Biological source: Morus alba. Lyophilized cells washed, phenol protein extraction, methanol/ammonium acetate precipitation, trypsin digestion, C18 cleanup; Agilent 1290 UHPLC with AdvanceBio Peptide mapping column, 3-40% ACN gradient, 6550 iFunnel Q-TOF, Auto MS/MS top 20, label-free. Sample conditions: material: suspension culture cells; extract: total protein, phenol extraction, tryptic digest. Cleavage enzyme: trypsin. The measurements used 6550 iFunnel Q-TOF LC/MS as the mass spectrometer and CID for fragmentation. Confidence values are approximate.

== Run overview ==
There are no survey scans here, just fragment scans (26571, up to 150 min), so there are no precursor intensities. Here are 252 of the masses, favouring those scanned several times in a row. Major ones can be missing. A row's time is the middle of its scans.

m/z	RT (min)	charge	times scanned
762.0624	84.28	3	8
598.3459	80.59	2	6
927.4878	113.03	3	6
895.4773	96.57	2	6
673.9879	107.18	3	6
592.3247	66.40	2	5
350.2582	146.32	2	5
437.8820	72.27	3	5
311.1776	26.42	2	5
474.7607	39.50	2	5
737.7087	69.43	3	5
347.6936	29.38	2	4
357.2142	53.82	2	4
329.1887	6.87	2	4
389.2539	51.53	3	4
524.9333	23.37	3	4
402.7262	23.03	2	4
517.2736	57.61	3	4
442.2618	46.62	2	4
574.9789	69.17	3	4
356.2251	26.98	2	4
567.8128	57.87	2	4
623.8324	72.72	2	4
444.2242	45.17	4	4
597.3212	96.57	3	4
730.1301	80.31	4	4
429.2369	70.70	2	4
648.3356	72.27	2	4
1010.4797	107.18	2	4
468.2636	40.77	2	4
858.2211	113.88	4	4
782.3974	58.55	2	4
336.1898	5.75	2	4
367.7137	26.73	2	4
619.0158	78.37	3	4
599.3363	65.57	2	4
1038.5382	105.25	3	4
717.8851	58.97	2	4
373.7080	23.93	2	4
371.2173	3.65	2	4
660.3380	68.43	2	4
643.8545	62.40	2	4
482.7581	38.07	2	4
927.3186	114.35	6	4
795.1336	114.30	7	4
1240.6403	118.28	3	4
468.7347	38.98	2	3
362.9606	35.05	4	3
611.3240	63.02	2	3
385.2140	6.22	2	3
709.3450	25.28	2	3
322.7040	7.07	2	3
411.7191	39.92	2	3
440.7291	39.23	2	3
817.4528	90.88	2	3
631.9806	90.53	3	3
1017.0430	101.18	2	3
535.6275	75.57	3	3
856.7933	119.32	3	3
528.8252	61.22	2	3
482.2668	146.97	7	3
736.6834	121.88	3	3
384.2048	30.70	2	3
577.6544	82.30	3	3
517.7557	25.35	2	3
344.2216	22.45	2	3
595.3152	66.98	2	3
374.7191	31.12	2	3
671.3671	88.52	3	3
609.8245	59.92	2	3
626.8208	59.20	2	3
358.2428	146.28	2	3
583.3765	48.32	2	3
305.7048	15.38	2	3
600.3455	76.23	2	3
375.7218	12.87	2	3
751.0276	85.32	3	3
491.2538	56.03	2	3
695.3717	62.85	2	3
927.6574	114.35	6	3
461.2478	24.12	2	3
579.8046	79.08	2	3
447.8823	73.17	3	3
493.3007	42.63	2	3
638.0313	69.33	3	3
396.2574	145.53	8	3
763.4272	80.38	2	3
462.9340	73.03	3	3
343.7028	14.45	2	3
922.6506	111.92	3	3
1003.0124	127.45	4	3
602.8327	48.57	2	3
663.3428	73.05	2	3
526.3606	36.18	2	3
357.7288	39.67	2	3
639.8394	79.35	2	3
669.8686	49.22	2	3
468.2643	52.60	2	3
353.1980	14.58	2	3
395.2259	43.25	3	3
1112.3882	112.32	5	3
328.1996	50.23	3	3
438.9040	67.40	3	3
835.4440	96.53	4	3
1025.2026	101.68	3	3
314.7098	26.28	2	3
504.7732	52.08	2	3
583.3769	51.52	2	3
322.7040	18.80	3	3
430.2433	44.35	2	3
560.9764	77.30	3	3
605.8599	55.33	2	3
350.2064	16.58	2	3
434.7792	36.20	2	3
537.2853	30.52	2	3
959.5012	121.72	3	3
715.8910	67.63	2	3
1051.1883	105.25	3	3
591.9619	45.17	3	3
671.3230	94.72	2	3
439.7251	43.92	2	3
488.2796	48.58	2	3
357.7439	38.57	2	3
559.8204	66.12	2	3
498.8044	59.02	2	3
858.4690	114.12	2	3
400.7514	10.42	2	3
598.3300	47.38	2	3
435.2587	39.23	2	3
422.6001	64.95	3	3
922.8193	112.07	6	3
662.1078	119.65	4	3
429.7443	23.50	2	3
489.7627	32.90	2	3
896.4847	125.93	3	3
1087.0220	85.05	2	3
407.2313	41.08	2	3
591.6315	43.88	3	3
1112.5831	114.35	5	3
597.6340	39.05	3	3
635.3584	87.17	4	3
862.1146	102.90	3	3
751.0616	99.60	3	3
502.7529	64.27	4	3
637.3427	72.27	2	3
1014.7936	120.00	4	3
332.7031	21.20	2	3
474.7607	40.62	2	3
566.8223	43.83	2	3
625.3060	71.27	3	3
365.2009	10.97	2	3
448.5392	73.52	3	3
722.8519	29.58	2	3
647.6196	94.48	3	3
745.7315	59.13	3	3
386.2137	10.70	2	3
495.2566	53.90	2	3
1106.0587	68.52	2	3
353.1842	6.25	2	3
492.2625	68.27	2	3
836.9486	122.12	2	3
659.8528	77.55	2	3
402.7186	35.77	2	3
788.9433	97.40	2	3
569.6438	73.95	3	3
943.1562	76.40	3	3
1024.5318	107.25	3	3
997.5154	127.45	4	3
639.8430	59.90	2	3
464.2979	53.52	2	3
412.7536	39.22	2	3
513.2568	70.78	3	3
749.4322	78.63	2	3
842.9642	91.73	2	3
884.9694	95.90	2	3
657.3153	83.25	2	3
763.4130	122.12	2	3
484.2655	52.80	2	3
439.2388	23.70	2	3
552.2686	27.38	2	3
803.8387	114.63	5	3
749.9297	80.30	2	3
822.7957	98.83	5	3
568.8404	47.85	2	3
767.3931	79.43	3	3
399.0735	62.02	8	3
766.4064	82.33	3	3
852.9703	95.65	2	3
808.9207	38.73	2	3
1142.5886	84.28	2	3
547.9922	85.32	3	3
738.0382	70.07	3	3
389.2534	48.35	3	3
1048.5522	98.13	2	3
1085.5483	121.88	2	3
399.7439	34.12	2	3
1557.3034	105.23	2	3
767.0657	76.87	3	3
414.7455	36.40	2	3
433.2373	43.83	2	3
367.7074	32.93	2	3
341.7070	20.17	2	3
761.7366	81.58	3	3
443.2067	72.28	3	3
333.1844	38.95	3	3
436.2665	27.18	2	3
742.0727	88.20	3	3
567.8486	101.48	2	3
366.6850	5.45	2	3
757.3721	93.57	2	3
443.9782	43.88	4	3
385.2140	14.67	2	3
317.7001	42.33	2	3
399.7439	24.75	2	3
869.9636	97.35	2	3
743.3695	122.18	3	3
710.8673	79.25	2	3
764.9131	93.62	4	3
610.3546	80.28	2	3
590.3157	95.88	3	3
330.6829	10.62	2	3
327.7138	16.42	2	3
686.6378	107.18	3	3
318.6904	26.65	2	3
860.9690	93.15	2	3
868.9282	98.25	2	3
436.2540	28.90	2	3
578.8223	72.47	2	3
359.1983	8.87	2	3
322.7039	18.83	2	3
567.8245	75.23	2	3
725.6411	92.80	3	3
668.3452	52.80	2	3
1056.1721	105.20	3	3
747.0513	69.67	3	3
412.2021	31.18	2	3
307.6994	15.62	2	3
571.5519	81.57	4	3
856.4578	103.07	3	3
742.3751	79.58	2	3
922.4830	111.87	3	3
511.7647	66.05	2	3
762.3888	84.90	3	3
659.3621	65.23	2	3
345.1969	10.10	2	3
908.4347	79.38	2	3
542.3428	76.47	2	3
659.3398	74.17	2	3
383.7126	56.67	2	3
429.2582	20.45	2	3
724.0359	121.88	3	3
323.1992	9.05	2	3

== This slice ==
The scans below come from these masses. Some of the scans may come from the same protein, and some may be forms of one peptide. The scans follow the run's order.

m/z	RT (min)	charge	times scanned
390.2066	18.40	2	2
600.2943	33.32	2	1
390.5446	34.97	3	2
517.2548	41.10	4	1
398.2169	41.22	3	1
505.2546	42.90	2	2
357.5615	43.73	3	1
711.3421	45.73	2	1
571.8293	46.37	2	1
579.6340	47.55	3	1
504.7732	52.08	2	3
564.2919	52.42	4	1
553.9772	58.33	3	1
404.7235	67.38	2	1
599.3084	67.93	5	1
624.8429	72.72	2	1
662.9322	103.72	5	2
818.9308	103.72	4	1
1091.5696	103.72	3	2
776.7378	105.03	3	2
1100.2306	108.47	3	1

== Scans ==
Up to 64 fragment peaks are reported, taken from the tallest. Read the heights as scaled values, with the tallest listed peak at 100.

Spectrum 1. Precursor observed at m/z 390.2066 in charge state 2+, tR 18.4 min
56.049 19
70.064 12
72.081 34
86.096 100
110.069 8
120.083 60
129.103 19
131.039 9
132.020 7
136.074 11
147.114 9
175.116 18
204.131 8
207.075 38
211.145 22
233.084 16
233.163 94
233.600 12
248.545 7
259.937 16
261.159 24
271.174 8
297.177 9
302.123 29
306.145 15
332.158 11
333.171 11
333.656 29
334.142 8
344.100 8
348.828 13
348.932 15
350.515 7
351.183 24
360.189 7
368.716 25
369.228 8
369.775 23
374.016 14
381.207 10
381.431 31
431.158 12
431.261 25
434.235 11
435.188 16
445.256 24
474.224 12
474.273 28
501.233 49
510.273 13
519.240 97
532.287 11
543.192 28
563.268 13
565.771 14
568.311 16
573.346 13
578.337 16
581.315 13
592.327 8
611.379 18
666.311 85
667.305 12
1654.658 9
Peptide matches:
1. LFEGEGK (0.55)
2. anything else (0.45)
Fragment matches: Imm-L/I at 86.096, Imm-F at 120.083, y1-H2O at 129.103, y1 at 147.114, y2 at 204.131, a2 at 233.163, b2 at 261.159, y3 at 333.171, y6^2 at 333.656, y5-H2O at 501.233, y5 at 519.240, y6 at 666.311

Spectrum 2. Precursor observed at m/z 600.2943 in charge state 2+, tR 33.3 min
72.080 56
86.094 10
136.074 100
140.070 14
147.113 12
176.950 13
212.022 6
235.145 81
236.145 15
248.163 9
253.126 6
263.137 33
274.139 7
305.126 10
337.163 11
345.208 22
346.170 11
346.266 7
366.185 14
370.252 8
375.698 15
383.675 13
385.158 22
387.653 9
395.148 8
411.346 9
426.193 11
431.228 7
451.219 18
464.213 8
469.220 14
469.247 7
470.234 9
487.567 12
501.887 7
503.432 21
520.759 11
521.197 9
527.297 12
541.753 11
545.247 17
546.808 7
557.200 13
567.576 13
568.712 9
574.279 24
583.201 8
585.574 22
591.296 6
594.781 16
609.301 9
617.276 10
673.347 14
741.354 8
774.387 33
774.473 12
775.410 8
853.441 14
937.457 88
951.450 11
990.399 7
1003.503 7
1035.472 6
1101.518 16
Peptide matches:
1. VYYTVDNPTK (0.90)
Fragment matches: Imm-V at 72.080, Imm-Y at 136.074, y1 at 147.113, a2 at 235.145, a2 iso1 at 236.145, y2 at 248.163, b2 at 263.137, y3 at 345.208, b3 at 426.193, y9-H2O^2 at 541.753, y5 at 574.279, prec-H2O^2 at 591.296, y6 at 673.347, b6 at 741.354, y7 at 774.387, y8 at 937.457, b9-H2O at 1035.472

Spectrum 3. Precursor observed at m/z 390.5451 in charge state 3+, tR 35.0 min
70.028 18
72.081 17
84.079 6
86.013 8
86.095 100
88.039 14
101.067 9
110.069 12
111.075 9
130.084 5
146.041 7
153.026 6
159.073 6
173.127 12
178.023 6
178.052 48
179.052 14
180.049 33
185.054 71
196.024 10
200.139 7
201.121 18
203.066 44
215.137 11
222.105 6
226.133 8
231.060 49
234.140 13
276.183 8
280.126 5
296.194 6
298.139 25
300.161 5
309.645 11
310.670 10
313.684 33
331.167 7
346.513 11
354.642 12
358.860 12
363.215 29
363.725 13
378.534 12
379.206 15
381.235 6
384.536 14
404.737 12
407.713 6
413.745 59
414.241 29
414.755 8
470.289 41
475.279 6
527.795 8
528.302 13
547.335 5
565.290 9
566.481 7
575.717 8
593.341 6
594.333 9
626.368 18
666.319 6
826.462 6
Peptide matches:
1. DDITVHAALSK (0.99)
Fragment matches: Imm-V at 72.081, Imm-K-NH3 at 84.079, Imm-L/I at 86.095, a1 at 88.039, Imm-H at 110.069, y1-NH3 at 130.084, y4-NH3^2 at 201.121, a2 at 203.066, IT internal at 215.137, b2 at 231.060, y2 at 234.140, y6^2 at 313.684, y7^2 at 363.215, VHAA internal at 379.206, prec-H2O^3 at 384.536, y8-H2O^2 at 404.737, y8^2 at 413.745, y9^2 at 470.289, y10^2 at 527.795, y6 at 626.368, y8 at 826.462

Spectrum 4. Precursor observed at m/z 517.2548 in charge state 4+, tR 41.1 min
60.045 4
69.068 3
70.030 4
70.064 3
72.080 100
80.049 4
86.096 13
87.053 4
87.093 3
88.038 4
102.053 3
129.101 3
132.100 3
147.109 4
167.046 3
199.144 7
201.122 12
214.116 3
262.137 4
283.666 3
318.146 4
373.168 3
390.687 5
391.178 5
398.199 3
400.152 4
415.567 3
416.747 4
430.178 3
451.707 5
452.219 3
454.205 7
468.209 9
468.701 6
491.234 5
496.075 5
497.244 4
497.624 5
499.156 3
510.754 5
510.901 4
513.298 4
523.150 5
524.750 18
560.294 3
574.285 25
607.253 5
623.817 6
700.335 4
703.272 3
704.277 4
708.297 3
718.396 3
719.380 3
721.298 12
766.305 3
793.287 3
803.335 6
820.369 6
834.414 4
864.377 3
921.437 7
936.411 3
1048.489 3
Peptide matches:
1. SMTHHNVGALVVVNSEEDK (0.99)
Fragment matches: a1 at 60.045, Imm-V at 72.080, Imm-L/I at 86.096, Imm-D at 88.038, Imm-E at 102.053, y1-H2O at 129.101, y1 at 147.109, VV internal at 199.144, NV internal at 214.116, y2 at 262.137, y3-H2O at 373.168, y3 at 391.178, y8-NH3^2 at 451.707, b9^2 at 468.209, b10^2 at 524.750, b11^2 at 574.285, y5 at 607.253, b12^2 at 623.817, y6-H2O at 703.272, y6-NH3 at 704.277, b6 at 708.297, y6 at 721.298, y7-NH3 at 803.335, y7 at 820.369, b8 at 864.377, b10 at 1048.489

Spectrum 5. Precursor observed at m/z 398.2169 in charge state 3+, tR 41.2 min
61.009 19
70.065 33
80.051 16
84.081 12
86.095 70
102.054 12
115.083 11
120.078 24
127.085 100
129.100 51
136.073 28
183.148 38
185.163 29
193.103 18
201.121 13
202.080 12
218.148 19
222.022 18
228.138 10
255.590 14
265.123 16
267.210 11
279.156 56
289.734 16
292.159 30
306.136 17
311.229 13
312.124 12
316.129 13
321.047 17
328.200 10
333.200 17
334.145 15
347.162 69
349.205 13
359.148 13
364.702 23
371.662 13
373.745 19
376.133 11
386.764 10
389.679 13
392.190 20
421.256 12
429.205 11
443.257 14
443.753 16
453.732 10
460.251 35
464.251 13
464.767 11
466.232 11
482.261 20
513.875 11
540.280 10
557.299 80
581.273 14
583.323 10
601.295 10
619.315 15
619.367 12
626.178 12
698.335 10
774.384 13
Peptide matches:
1. YTSIK(carb)PLGDR (0.90)
Fragment matches: Imm-P at 70.065, Imm-L/I at 86.095, Imm-Y at 136.073, b2 at 265.123, y5^2 at 279.156, b3-H2O at 334.145, y3 at 347.162, y6^2 at 364.702, y7^2 at 421.256, y4 at 460.251, y8^2 at 464.767, y5-NH3 at 540.280, y5 at 557.299, b5-NH3 at 619.315

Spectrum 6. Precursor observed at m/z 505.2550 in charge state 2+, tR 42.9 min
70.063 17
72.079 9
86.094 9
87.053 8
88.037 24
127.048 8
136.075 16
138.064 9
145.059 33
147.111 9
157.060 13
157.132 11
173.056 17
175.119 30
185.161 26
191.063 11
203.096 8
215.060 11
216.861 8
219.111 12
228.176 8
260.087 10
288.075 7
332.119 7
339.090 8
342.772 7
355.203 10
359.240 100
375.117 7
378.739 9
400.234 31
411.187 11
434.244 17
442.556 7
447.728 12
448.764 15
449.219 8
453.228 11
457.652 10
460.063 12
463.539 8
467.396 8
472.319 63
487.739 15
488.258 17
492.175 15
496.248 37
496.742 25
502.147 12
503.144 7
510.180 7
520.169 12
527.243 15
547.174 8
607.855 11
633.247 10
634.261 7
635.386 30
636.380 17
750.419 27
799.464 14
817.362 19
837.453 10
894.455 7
Peptide matches:
1. DGSDYIALR (0.99)
Fragment matches: Imm-L/I at 86.094, Imm-Y at 136.075, a2 at 145.059, b2 at 173.056, y1 at 175.119, b3 at 260.087, y3 at 359.240, b4 at 375.117, y4 at 472.319, prec-H2O^2 at 496.248, prec-NH3^2 at 496.742, b5-H2O at 520.169, b6-H2O at 633.247, y5 at 635.386, y6 at 750.419, b8-H2O at 817.362, y7 at 837.453, y8 at 894.455

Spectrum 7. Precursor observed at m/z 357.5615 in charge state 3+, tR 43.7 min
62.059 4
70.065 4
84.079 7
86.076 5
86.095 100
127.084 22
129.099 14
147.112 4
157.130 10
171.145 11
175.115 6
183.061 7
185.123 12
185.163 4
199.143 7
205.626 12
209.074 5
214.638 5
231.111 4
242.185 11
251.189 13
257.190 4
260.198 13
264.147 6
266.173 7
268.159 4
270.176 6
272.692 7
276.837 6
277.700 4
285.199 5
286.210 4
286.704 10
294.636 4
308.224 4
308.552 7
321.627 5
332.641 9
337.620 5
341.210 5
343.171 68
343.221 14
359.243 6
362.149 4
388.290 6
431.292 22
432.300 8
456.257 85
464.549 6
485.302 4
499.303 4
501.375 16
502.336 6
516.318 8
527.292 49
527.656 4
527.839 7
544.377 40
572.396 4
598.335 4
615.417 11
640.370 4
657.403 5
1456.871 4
Peptide matches:
1. DRALLALK(carb)K (0.80)
2. DRALLAK(carb)LK (0.10)
The order of two neighbouring residues is in doubt.
Fragment matches (best match): Imm-L/I at 86.095, y1 at 147.112, b3 at 343.171, y3 at 431.292, b4 at 456.257, y4-NH3 at 485.302, y4 at 502.336, y5 at 615.417, b6 at 640.370

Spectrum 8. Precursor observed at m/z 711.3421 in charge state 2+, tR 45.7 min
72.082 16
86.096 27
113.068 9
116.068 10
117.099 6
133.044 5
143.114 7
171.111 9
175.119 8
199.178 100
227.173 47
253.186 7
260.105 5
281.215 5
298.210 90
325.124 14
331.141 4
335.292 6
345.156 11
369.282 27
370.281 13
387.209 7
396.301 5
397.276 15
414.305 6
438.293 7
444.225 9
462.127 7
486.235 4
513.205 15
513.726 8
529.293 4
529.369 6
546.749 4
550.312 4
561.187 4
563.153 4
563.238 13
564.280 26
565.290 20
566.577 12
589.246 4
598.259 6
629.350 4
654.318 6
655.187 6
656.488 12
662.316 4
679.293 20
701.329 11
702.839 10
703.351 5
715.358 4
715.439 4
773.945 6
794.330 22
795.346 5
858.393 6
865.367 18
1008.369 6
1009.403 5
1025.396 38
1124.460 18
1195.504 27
Peptide matches:
1. IIAVC(cam)ADDPEYR (0.99)
Fragment matches: Imm-V at 72.082, Imm-L/I at 86.096, Imm-C(cam) at 133.044, AV internal at 171.111, y1 at 175.119, a2 at 199.178, b2 at 227.173, VC(cam) internal at 260.105, b3 at 298.210, AVC(cam) internal at 331.141, a4 at 369.282, b4 at 397.276, IAVC(cam) internal at 444.225, C(cam)ADD internal at 462.127, y8^2 at 513.205, y4 at 564.280, y10-H2O^2 at 589.246, y10^2 at 598.259, y5 at 679.293, prec-NH3^2 at 702.839, y6 at 794.330, b8 at 858.393, y7 at 865.367, y8-NH3 at 1008.369, y8 at 1025.396, y9 at 1124.460, y10 at 1195.504

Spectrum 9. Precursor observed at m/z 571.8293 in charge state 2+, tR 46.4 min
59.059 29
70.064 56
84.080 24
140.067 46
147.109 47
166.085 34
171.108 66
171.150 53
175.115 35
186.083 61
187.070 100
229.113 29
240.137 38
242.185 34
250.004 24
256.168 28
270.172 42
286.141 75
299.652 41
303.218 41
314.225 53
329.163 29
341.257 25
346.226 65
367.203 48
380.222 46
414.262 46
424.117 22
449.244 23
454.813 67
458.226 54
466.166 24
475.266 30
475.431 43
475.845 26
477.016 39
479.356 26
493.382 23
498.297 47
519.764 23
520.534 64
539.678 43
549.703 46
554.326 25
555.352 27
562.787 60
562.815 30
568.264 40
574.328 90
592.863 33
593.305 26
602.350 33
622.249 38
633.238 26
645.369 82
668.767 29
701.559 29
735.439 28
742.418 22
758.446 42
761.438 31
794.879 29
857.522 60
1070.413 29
Peptide matches:
1. EGVVLAVEK(carb)R (0.90)
Fragment matches: b2 at 187.070, GVV internal at 256.168, b3 at 286.141, y2 at 346.226, b4-H2O at 367.203, y3 at 475.266, b5 at 498.297, prec-H2O^2 at 562.815, y4 at 574.328, y5 at 645.369, y6 at 758.446, y7 at 857.522

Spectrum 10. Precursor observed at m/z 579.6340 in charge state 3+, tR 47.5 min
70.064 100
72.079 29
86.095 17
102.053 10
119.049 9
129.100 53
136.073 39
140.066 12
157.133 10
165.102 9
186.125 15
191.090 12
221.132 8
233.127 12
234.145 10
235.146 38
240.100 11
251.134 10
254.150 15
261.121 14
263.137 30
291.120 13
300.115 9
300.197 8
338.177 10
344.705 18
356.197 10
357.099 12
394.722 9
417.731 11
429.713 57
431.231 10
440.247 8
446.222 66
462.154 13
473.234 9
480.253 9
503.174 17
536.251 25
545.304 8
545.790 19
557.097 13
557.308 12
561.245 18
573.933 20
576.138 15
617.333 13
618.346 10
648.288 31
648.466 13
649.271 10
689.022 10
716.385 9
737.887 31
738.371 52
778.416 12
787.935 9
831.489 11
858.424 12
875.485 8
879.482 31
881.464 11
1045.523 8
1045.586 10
Peptide matches:
1. YVVRPYTPISDPDSK (0.99)
Fragment matches: Imm-P at 70.064, Imm-V at 72.079, Imm-L/I at 86.095, y1-H2O at 129.100, Imm-Y at 136.073, PY-CO internal at 233.127, y2 at 234.145, a2 at 235.146, PY internal at 261.121, b2 at 263.137, y8^2 at 429.713, b7-H2O^2 at 431.231, b7^2 at 440.247, y4 at 446.222, b8-NH3^2 at 480.253, b9^2 at 545.304, y5 at 561.245, y6 at 648.288, y13^2 at 737.887, b6 at 778.416, y8 at 858.424, b7 at 879.482

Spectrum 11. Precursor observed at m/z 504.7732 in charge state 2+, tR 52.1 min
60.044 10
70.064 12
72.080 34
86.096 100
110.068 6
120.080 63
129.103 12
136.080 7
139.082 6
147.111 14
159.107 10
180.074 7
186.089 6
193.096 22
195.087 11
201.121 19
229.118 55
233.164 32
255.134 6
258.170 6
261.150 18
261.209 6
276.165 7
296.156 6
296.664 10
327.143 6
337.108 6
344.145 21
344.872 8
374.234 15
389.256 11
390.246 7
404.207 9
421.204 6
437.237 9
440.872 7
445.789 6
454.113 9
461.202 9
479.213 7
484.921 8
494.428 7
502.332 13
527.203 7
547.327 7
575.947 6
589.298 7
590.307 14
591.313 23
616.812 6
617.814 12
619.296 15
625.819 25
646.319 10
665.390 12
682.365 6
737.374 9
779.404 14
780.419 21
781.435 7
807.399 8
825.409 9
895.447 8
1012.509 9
Peptide matches:
1. LDDYLLTR (0.99)
Fragment matches: Imm-L/I at 86.096, a2 at 201.121, b2 at 229.118, y2 at 276.165, b3 at 344.145, y3 at 389.256, y4 at 502.332, y5 at 665.390, y6 at 780.419, y7 at 895.447

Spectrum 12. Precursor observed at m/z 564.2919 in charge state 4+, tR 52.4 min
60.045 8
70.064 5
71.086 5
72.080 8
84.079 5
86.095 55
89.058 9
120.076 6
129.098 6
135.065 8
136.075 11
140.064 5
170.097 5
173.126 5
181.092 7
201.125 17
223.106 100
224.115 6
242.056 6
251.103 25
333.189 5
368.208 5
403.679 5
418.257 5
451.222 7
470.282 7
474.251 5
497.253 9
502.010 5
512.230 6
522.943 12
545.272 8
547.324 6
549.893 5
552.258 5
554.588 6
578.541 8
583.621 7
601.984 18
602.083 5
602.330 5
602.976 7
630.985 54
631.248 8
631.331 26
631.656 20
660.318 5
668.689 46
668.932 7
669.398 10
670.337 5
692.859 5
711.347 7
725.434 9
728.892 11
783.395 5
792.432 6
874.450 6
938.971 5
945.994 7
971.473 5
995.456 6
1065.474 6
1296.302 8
Peptide matches:
1. SYISGYQASKDDITVHAALSK (0.90)
Fragment matches: a1 at 60.045, Imm-V at 72.080, Imm-L/I at 86.095, Imm-Y at 136.075, y4-NH3^2 at 201.125, a2 at 223.106, b2 at 251.103, b4 at 451.222, y9^2 at 470.282, y17^3 at 601.984, y18^3 at 630.985, y19^3 at 668.689, y7 at 725.434, y15^2 at 792.432, y18^2 at 945.994

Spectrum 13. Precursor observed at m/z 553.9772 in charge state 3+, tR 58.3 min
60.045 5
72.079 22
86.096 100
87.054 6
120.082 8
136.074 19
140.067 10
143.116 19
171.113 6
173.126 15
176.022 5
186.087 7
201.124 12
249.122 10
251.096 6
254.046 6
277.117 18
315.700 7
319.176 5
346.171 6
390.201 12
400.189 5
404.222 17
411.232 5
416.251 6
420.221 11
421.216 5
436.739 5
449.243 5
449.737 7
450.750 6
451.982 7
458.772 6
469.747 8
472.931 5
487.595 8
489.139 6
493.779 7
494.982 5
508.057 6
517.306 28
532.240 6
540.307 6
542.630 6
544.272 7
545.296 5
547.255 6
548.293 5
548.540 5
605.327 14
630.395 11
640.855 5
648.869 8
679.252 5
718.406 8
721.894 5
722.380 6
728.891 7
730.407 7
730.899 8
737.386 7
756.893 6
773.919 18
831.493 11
Peptide matches: unassigned

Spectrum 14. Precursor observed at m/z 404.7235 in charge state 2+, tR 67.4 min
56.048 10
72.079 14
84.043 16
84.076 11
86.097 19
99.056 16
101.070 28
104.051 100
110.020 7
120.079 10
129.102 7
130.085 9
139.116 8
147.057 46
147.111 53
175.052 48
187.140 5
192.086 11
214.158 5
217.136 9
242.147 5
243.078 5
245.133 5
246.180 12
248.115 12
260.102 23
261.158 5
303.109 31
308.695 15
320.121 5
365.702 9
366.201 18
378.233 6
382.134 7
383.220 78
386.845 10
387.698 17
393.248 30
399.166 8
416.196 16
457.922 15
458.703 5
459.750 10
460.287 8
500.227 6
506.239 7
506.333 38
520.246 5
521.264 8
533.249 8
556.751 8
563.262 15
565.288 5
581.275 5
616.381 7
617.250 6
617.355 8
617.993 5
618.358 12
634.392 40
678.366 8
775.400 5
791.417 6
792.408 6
Peptide matches:
1. MGNLFVK (0.85)
2. anything else (0.15)
Fragment matches: Imm-V at 72.079, Imm-L/I at 86.097, Imm-M at 104.051, Imm-F at 120.079, y1-H2O at 129.102, y1-NH3 at 130.085, y1 at 147.111, y2 at 246.180, b3 at 303.109, y3 at 393.248, b4-NH3 at 399.166, b4 at 416.196, y4 at 506.333, b5 at 563.262

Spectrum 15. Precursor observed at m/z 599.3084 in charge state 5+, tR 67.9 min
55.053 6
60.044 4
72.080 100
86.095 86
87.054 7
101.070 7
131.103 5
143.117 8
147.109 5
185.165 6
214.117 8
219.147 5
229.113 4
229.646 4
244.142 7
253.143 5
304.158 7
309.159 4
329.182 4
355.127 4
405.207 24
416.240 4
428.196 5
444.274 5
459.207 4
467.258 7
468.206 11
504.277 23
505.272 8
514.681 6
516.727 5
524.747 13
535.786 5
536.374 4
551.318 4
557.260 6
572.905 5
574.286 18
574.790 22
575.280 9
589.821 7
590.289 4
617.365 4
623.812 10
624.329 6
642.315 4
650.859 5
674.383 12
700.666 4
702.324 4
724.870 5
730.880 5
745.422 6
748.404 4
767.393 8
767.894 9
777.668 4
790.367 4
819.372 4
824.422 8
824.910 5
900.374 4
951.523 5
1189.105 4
Relative to scan 4, the neutral mass is about 926.52 Da heavier. Recurring here: that scan's b9^2, b10^2, b11^2 and b12^2.
Peptide matches:
1. SMTHHNVGALVVVNSEEDKSIAGIVTER (0.90)
Fragment matches: a1 at 60.044, Imm-V at 72.080, Imm-L/I at 86.095, NV internal at 214.117, y2 at 304.158, y6-NH3^2 at 329.182, y3 at 405.207, b9-H2O^2 at 459.207, b9^2 at 468.206, y4 at 504.277, b10^2 at 524.747, b11^2 at 574.286, b11^2 iso1 at 574.790, y5 at 617.365, b12^2 at 623.812, y6 at 674.383, y7 at 745.422, y14^2 at 767.393, y14^2 iso1 at 767.894, y15^2 at 824.422

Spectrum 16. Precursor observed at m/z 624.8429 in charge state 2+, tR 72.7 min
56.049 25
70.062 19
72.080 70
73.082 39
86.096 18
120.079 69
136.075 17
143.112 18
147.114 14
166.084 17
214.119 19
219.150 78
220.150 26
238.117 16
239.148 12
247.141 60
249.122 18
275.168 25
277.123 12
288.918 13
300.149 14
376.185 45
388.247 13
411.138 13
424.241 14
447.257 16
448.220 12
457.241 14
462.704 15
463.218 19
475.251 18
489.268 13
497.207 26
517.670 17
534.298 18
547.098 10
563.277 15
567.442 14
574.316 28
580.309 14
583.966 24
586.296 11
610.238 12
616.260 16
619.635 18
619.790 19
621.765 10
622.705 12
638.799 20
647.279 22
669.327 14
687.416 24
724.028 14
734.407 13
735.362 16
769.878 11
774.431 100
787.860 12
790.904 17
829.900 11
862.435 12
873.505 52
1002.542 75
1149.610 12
Peptide matches:
1. VFEVSLADLQK (0.99)
Fragment matches: Imm-V at 72.080, Imm-L/I at 86.096, Imm-F at 120.079, y1 at 147.114, a2 at 219.150, b2 at 247.141, y2 at 275.168, b3 at 376.185, a4 at 447.257, b4-H2O at 457.241, FEVS internal at 463.218, b4 at 475.251, y5 at 574.316, y7 at 774.431, y8 at 873.505, y9 at 1002.542, y10 at 1149.610

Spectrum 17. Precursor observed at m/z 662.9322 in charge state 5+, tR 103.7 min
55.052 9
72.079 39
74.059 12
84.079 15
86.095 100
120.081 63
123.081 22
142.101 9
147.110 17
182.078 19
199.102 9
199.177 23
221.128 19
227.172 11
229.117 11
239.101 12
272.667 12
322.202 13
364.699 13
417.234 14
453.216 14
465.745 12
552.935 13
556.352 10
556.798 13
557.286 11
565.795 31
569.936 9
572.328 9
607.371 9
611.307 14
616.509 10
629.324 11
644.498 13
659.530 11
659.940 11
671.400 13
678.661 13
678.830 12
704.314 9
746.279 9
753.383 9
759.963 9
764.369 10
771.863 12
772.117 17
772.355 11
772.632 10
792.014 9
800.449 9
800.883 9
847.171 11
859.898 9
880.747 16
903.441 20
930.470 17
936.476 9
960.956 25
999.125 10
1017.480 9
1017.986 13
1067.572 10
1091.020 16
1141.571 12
Peptide matches:
1. LIHHAVDSGVTFLDTSDLYGPFTNEILLGK with a calcium ion in place of two protons (+37.947 Da); the site is not settled (0.40)
2. anything else (0.60)
Fragment matches: Imm-V at 72.079, y1^2 at 74.059, Imm-K-NH3 at 84.079, Imm-L/I at 86.095, Imm-F at 120.081, y1 at 147.110, a2 at 199.177, b2 at 227.172, LD internal at 229.117, b9^2 at 465.745, b11-H2O^2 at 556.798, b11^2 at 565.795, b5 at 572.328, prec-NH3^5 at 659.530, b6 at 671.400, b14^2 at 753.383, y14-NH3^2 at 800.883, y16^2 at 903.441, b9 at 930.470, y17^2 at 960.956, y18^2 at 1017.480, y18^2 iso1 at 1017.986, y19^2 at 1091.020, y20^2 at 1141.571

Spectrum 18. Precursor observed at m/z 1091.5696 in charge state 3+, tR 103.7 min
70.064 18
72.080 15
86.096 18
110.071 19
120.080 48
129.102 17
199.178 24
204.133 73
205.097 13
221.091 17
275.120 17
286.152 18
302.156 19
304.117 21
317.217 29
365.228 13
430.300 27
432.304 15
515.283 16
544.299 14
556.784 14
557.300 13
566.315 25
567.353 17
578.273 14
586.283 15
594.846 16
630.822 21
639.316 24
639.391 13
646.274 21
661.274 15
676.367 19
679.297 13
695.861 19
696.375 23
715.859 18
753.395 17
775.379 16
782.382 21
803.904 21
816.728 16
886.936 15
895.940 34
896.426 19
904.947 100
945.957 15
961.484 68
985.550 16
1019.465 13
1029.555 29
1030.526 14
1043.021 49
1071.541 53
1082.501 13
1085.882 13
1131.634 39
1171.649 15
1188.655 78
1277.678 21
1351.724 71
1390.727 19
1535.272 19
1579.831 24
Peptide matches:
1. LIHHAVDSGVTFLDTSDLYGPFTNEILLGK (0.90)
Fragment matches: Imm-P at 70.064, Imm-V at 72.080, Imm-L/I at 86.096, Imm-H at 110.071, Imm-F at 120.080, y1-H2O at 129.102, a2 at 199.178, y2 at 204.133, YG internal at 221.091, y3 at 317.217, y4 at 430.300, b10^2 at 515.283, y10^2 at 566.315, y11^2 at 594.846, y12^2 at 676.367, b14^2 at 753.395, b15^2 at 803.904, b17-H2O^2 at 895.940, b17^2 at 904.947, b18^2 at 961.484, b10 at 1029.555, b19^2 at 1043.021, b20^2 at 1071.541, prec-NH3^3 at 1085.882, y10 at 1131.634, y11-NH3 at 1171.649, y11 at 1188.655, b12 at 1277.678, y12 at 1351.724, b13 at 1390.727, b28^2 at 1535.272, y14 at 1579.831

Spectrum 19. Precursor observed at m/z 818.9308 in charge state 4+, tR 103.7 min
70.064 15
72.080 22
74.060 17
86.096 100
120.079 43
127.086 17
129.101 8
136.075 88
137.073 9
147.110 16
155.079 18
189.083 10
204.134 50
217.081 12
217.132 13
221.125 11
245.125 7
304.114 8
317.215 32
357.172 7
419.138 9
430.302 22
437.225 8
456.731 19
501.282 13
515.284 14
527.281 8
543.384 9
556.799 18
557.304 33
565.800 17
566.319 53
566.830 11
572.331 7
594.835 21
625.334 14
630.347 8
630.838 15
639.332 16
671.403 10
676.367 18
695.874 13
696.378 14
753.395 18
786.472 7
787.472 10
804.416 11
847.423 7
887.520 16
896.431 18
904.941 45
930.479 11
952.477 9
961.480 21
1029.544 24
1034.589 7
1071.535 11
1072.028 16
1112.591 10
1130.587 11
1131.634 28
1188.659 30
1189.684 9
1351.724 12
Same neutral mass as scan 18, in a different charge state and at about the same time. Recurring here: scan 18's y3, y4, y10, y10^2, y11, y11^2, y12 and y12^2.
Peptide matches:
1. LIHHAVDSGVTFLDTSDLYGPFTNEILLGK (0.99)
Fragment matches: Imm-P at 70.064, Imm-V at 72.080, y1^2 at 74.060, Imm-L/I at 86.096, Imm-F at 120.079, GP-CO internal at 127.086, y1-H2O at 129.101, Imm-Y at 136.075, GP internal at 155.079, y2 at 204.134, DT internal at 217.081, DTS internal at 304.114, y3 at 317.215, DTSD internal at 419.138, y4 at 430.302, b8^2 at 437.225, b9-H2O^2 at 456.731, b10^2 at 515.284, y5 at 543.384, b11-H2O^2 at 556.799, b11^2 at 565.800, y10^2 at 566.319, b5 at 572.331, y11^2 at 594.835, b12^2 at 639.332, b6 at 671.403, y12^2 at 676.367, b13^2 at 695.874, b13^2 iso1 at 696.378, b14^2 at 753.395, y7 at 786.472, b16^2 at 847.423, y8 at 887.520, b17^2 at 904.941, b9 at 930.479, b18-H2O^2 at 952.477, b18^2 at 961.480, b10 at 1029.544, y9 at 1034.589, b20^2 at 1071.535, b20^2 iso1 at 1072.028, b11-H2O at 1112.591, b11 at 1130.587, y10 at 1131.634, y11 at 1188.659, y12 at 1351.724

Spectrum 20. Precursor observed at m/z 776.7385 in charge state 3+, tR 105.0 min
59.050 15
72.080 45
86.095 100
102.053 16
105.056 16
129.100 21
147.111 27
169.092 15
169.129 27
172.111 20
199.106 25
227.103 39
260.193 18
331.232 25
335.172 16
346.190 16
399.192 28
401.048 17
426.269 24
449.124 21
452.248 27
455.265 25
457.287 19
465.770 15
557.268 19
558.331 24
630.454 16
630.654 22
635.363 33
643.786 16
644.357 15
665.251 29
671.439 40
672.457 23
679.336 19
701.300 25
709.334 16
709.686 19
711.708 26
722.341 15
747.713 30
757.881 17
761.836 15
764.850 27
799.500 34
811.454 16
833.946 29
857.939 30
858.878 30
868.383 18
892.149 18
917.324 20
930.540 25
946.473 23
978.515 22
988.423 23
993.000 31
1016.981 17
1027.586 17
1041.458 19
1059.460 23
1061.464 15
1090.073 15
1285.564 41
Peptide matches:
1. VLGASMC(cam)GPDAPEIMQGIAVALK (0.90)
Fragment matches: Imm-V at 72.080, Imm-L/I at 86.095, y1-H2O at 129.100, y1 at 147.111, y2 at 260.193, y3 at 331.232, y9^2 at 465.770, y12^2 at 635.363, y7 at 671.439, b7-H2O at 701.300, y8 at 799.500, y9 at 930.540, b10 at 988.423, b11-H2O at 1041.458, b11 at 1059.460, b13 at 1285.564

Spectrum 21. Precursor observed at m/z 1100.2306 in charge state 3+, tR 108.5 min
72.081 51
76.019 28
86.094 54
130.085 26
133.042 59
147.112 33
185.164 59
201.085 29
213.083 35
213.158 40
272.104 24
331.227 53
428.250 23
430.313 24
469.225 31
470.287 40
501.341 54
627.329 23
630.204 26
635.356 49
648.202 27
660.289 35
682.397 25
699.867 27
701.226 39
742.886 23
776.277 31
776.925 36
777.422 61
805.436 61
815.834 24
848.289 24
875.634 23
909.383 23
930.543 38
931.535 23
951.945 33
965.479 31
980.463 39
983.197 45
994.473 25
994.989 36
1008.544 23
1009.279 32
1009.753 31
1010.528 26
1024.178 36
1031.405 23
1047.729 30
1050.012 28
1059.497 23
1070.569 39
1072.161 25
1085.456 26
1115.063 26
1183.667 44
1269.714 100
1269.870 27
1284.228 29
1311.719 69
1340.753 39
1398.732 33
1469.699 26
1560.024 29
Against scan 20, the neutral mass is about 970.48 Da heavier. Shared peaks include scan 20's y1, y3, y9 and y12^2.
Peptide matches:
1. LVVDAETDKVLGASMC(cam)GPDAPEIMQGIAVALK (0.90)
Fragment matches: Imm-V at 72.081, Imm-L/I at 86.094, y1-NH3 at 130.085, Imm-C(cam) at 133.042, y1 at 147.112, a2 at 185.164, AE internal at 201.085, b2 at 213.158, y3 at 331.227, y5 at 501.341, b6 at 627.329, y12^2 at 635.356, b14^2 at 699.867, y15^2 at 776.925, y15^2 iso1 at 777.422, y16^2 at 805.436, y9 at 930.543, y19^2 at 994.473, y21-NH3^2 at 1050.012, b10 at 1070.569, y22^2 at 1115.063, b11 at 1183.667, y12 at 1269.714, b13 at 1311.719, y13 at 1340.753, b14 at 1398.732

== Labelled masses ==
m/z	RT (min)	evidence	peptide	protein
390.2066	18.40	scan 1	LFEGEGK (uncertain)	Glutathione reductase (A0A6G8IU05), if the peptide is right
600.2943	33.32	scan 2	VYYTVDNPTK	NADH-cytochrome b5 reductase (W9QFK6)
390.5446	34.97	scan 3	DDITVHAALSK	Elongation factor 1-delta (W9RY62)
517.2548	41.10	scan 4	SMTHHNVGALVVVNSEEDK	CBS domain-containing protein CBSX3 (W9R5S5)
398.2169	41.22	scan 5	YTSIK(carb)PLGDR	20 kDa chaperonin, chloroplastic (W9R4V1)
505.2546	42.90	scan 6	DGSDYIALR	20 kDa chaperonin, chloroplastic (W9R4V1)
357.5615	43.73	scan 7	DRALLALK(carb)K (uncertain)	Vacuolar protein sorting-associated protein 20-1-like protein (W9SI72), if the peptide is right
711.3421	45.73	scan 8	IIAVC(cam)ADDPEYR	inorganic diphosphatase (W9RSX5)
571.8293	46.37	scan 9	EGVVLAVEK(carb)R	Proteasome subunit alpha type (W9RD00)
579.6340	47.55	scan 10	YVVRPYTPISDPDSK	NADH-cytochrome b5 reductase (W9QFK6)
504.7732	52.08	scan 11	LDDYLLTR	Elongation factor 1-delta (W9RY62)
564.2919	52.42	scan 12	SYISGYQASKDDITVHAALSK	Elongation factor 1-delta (W9RY62)
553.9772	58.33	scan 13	not assigned	-
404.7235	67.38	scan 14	MGNLFVK	Vacuolar protein sorting-associated protein 20-1-like protein (W9SI72)
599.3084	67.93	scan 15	SMTHHNVGALVVVNSEEDKSIAGIVTER	CBS domain-containing protein CBSX3 (W9R5S5)
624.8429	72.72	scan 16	VFEVSLADLQK	Small ribosomal subunit protein eS1 (W9QKG7)
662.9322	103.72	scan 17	LIHHAVDSGVTFLDTSDLYGPFTNEILLGK, carrying a calcium ion in place of two protons (+37.947 Da) at an undetermined site (only a guess)	NADP-dependent oxidoreductase domain-containing protein (W9RWA1), if the peptide is right
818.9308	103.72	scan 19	LIHHAVDSGVTFLDTSDLYGPFTNEILLGK	NADP-dependent oxidoreductase domain-containing protein (W9RWA1)
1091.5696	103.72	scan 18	LIHHAVDSGVTFLDTSDLYGPFTNEILLGK	NADP-dependent oxidoreductase domain-containing protein (W9RWA1)
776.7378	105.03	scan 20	VLGASMC(cam)GPDAPEIMQGIAVALK	Glutathione reductase (A0A6G8IU05)
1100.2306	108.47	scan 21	LVVDAETDKVLGASMC(cam)GPDAPEIMQGIAVALK	Glutathione reductase (A0A6G8IU05)

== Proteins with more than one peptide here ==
- Scans 2 and 10: 2 peptides of NADH-cytochrome b5 reductase (L484_005844, W9QFK6, Morus notabilis). These scans cover residues 146-160 and 266-275 of its 344 residues.
- Scans 3, 11 and 12: 3 peptides of Elongation factor 1-delta (L484_005497, W9RY62, Morus notabilis). These scans cover residues 17-45 of its 241 residues.
- Scans 4 and 15: 2 peptides of CBS domain-containing protein CBSX3 (L484_022685, W9R5S5, Morus notabilis). These scans cover residues 86-113 of its 474 residues.
- Scans 5 and 6: 2 peptides of 20 kDa chaperonin, chloroplastic (L484_004086, W9R4V1, Morus notabilis). These scans cover residues 61-70 and 238-246 of its 255 residues.
- Scans 20 and 21: 2 peptides of Glutathione reductase (GR, A0A6G8IU05, Morus alba). These scans cover residues 423-454 of its 496 residues. Scan 1 may belong here too.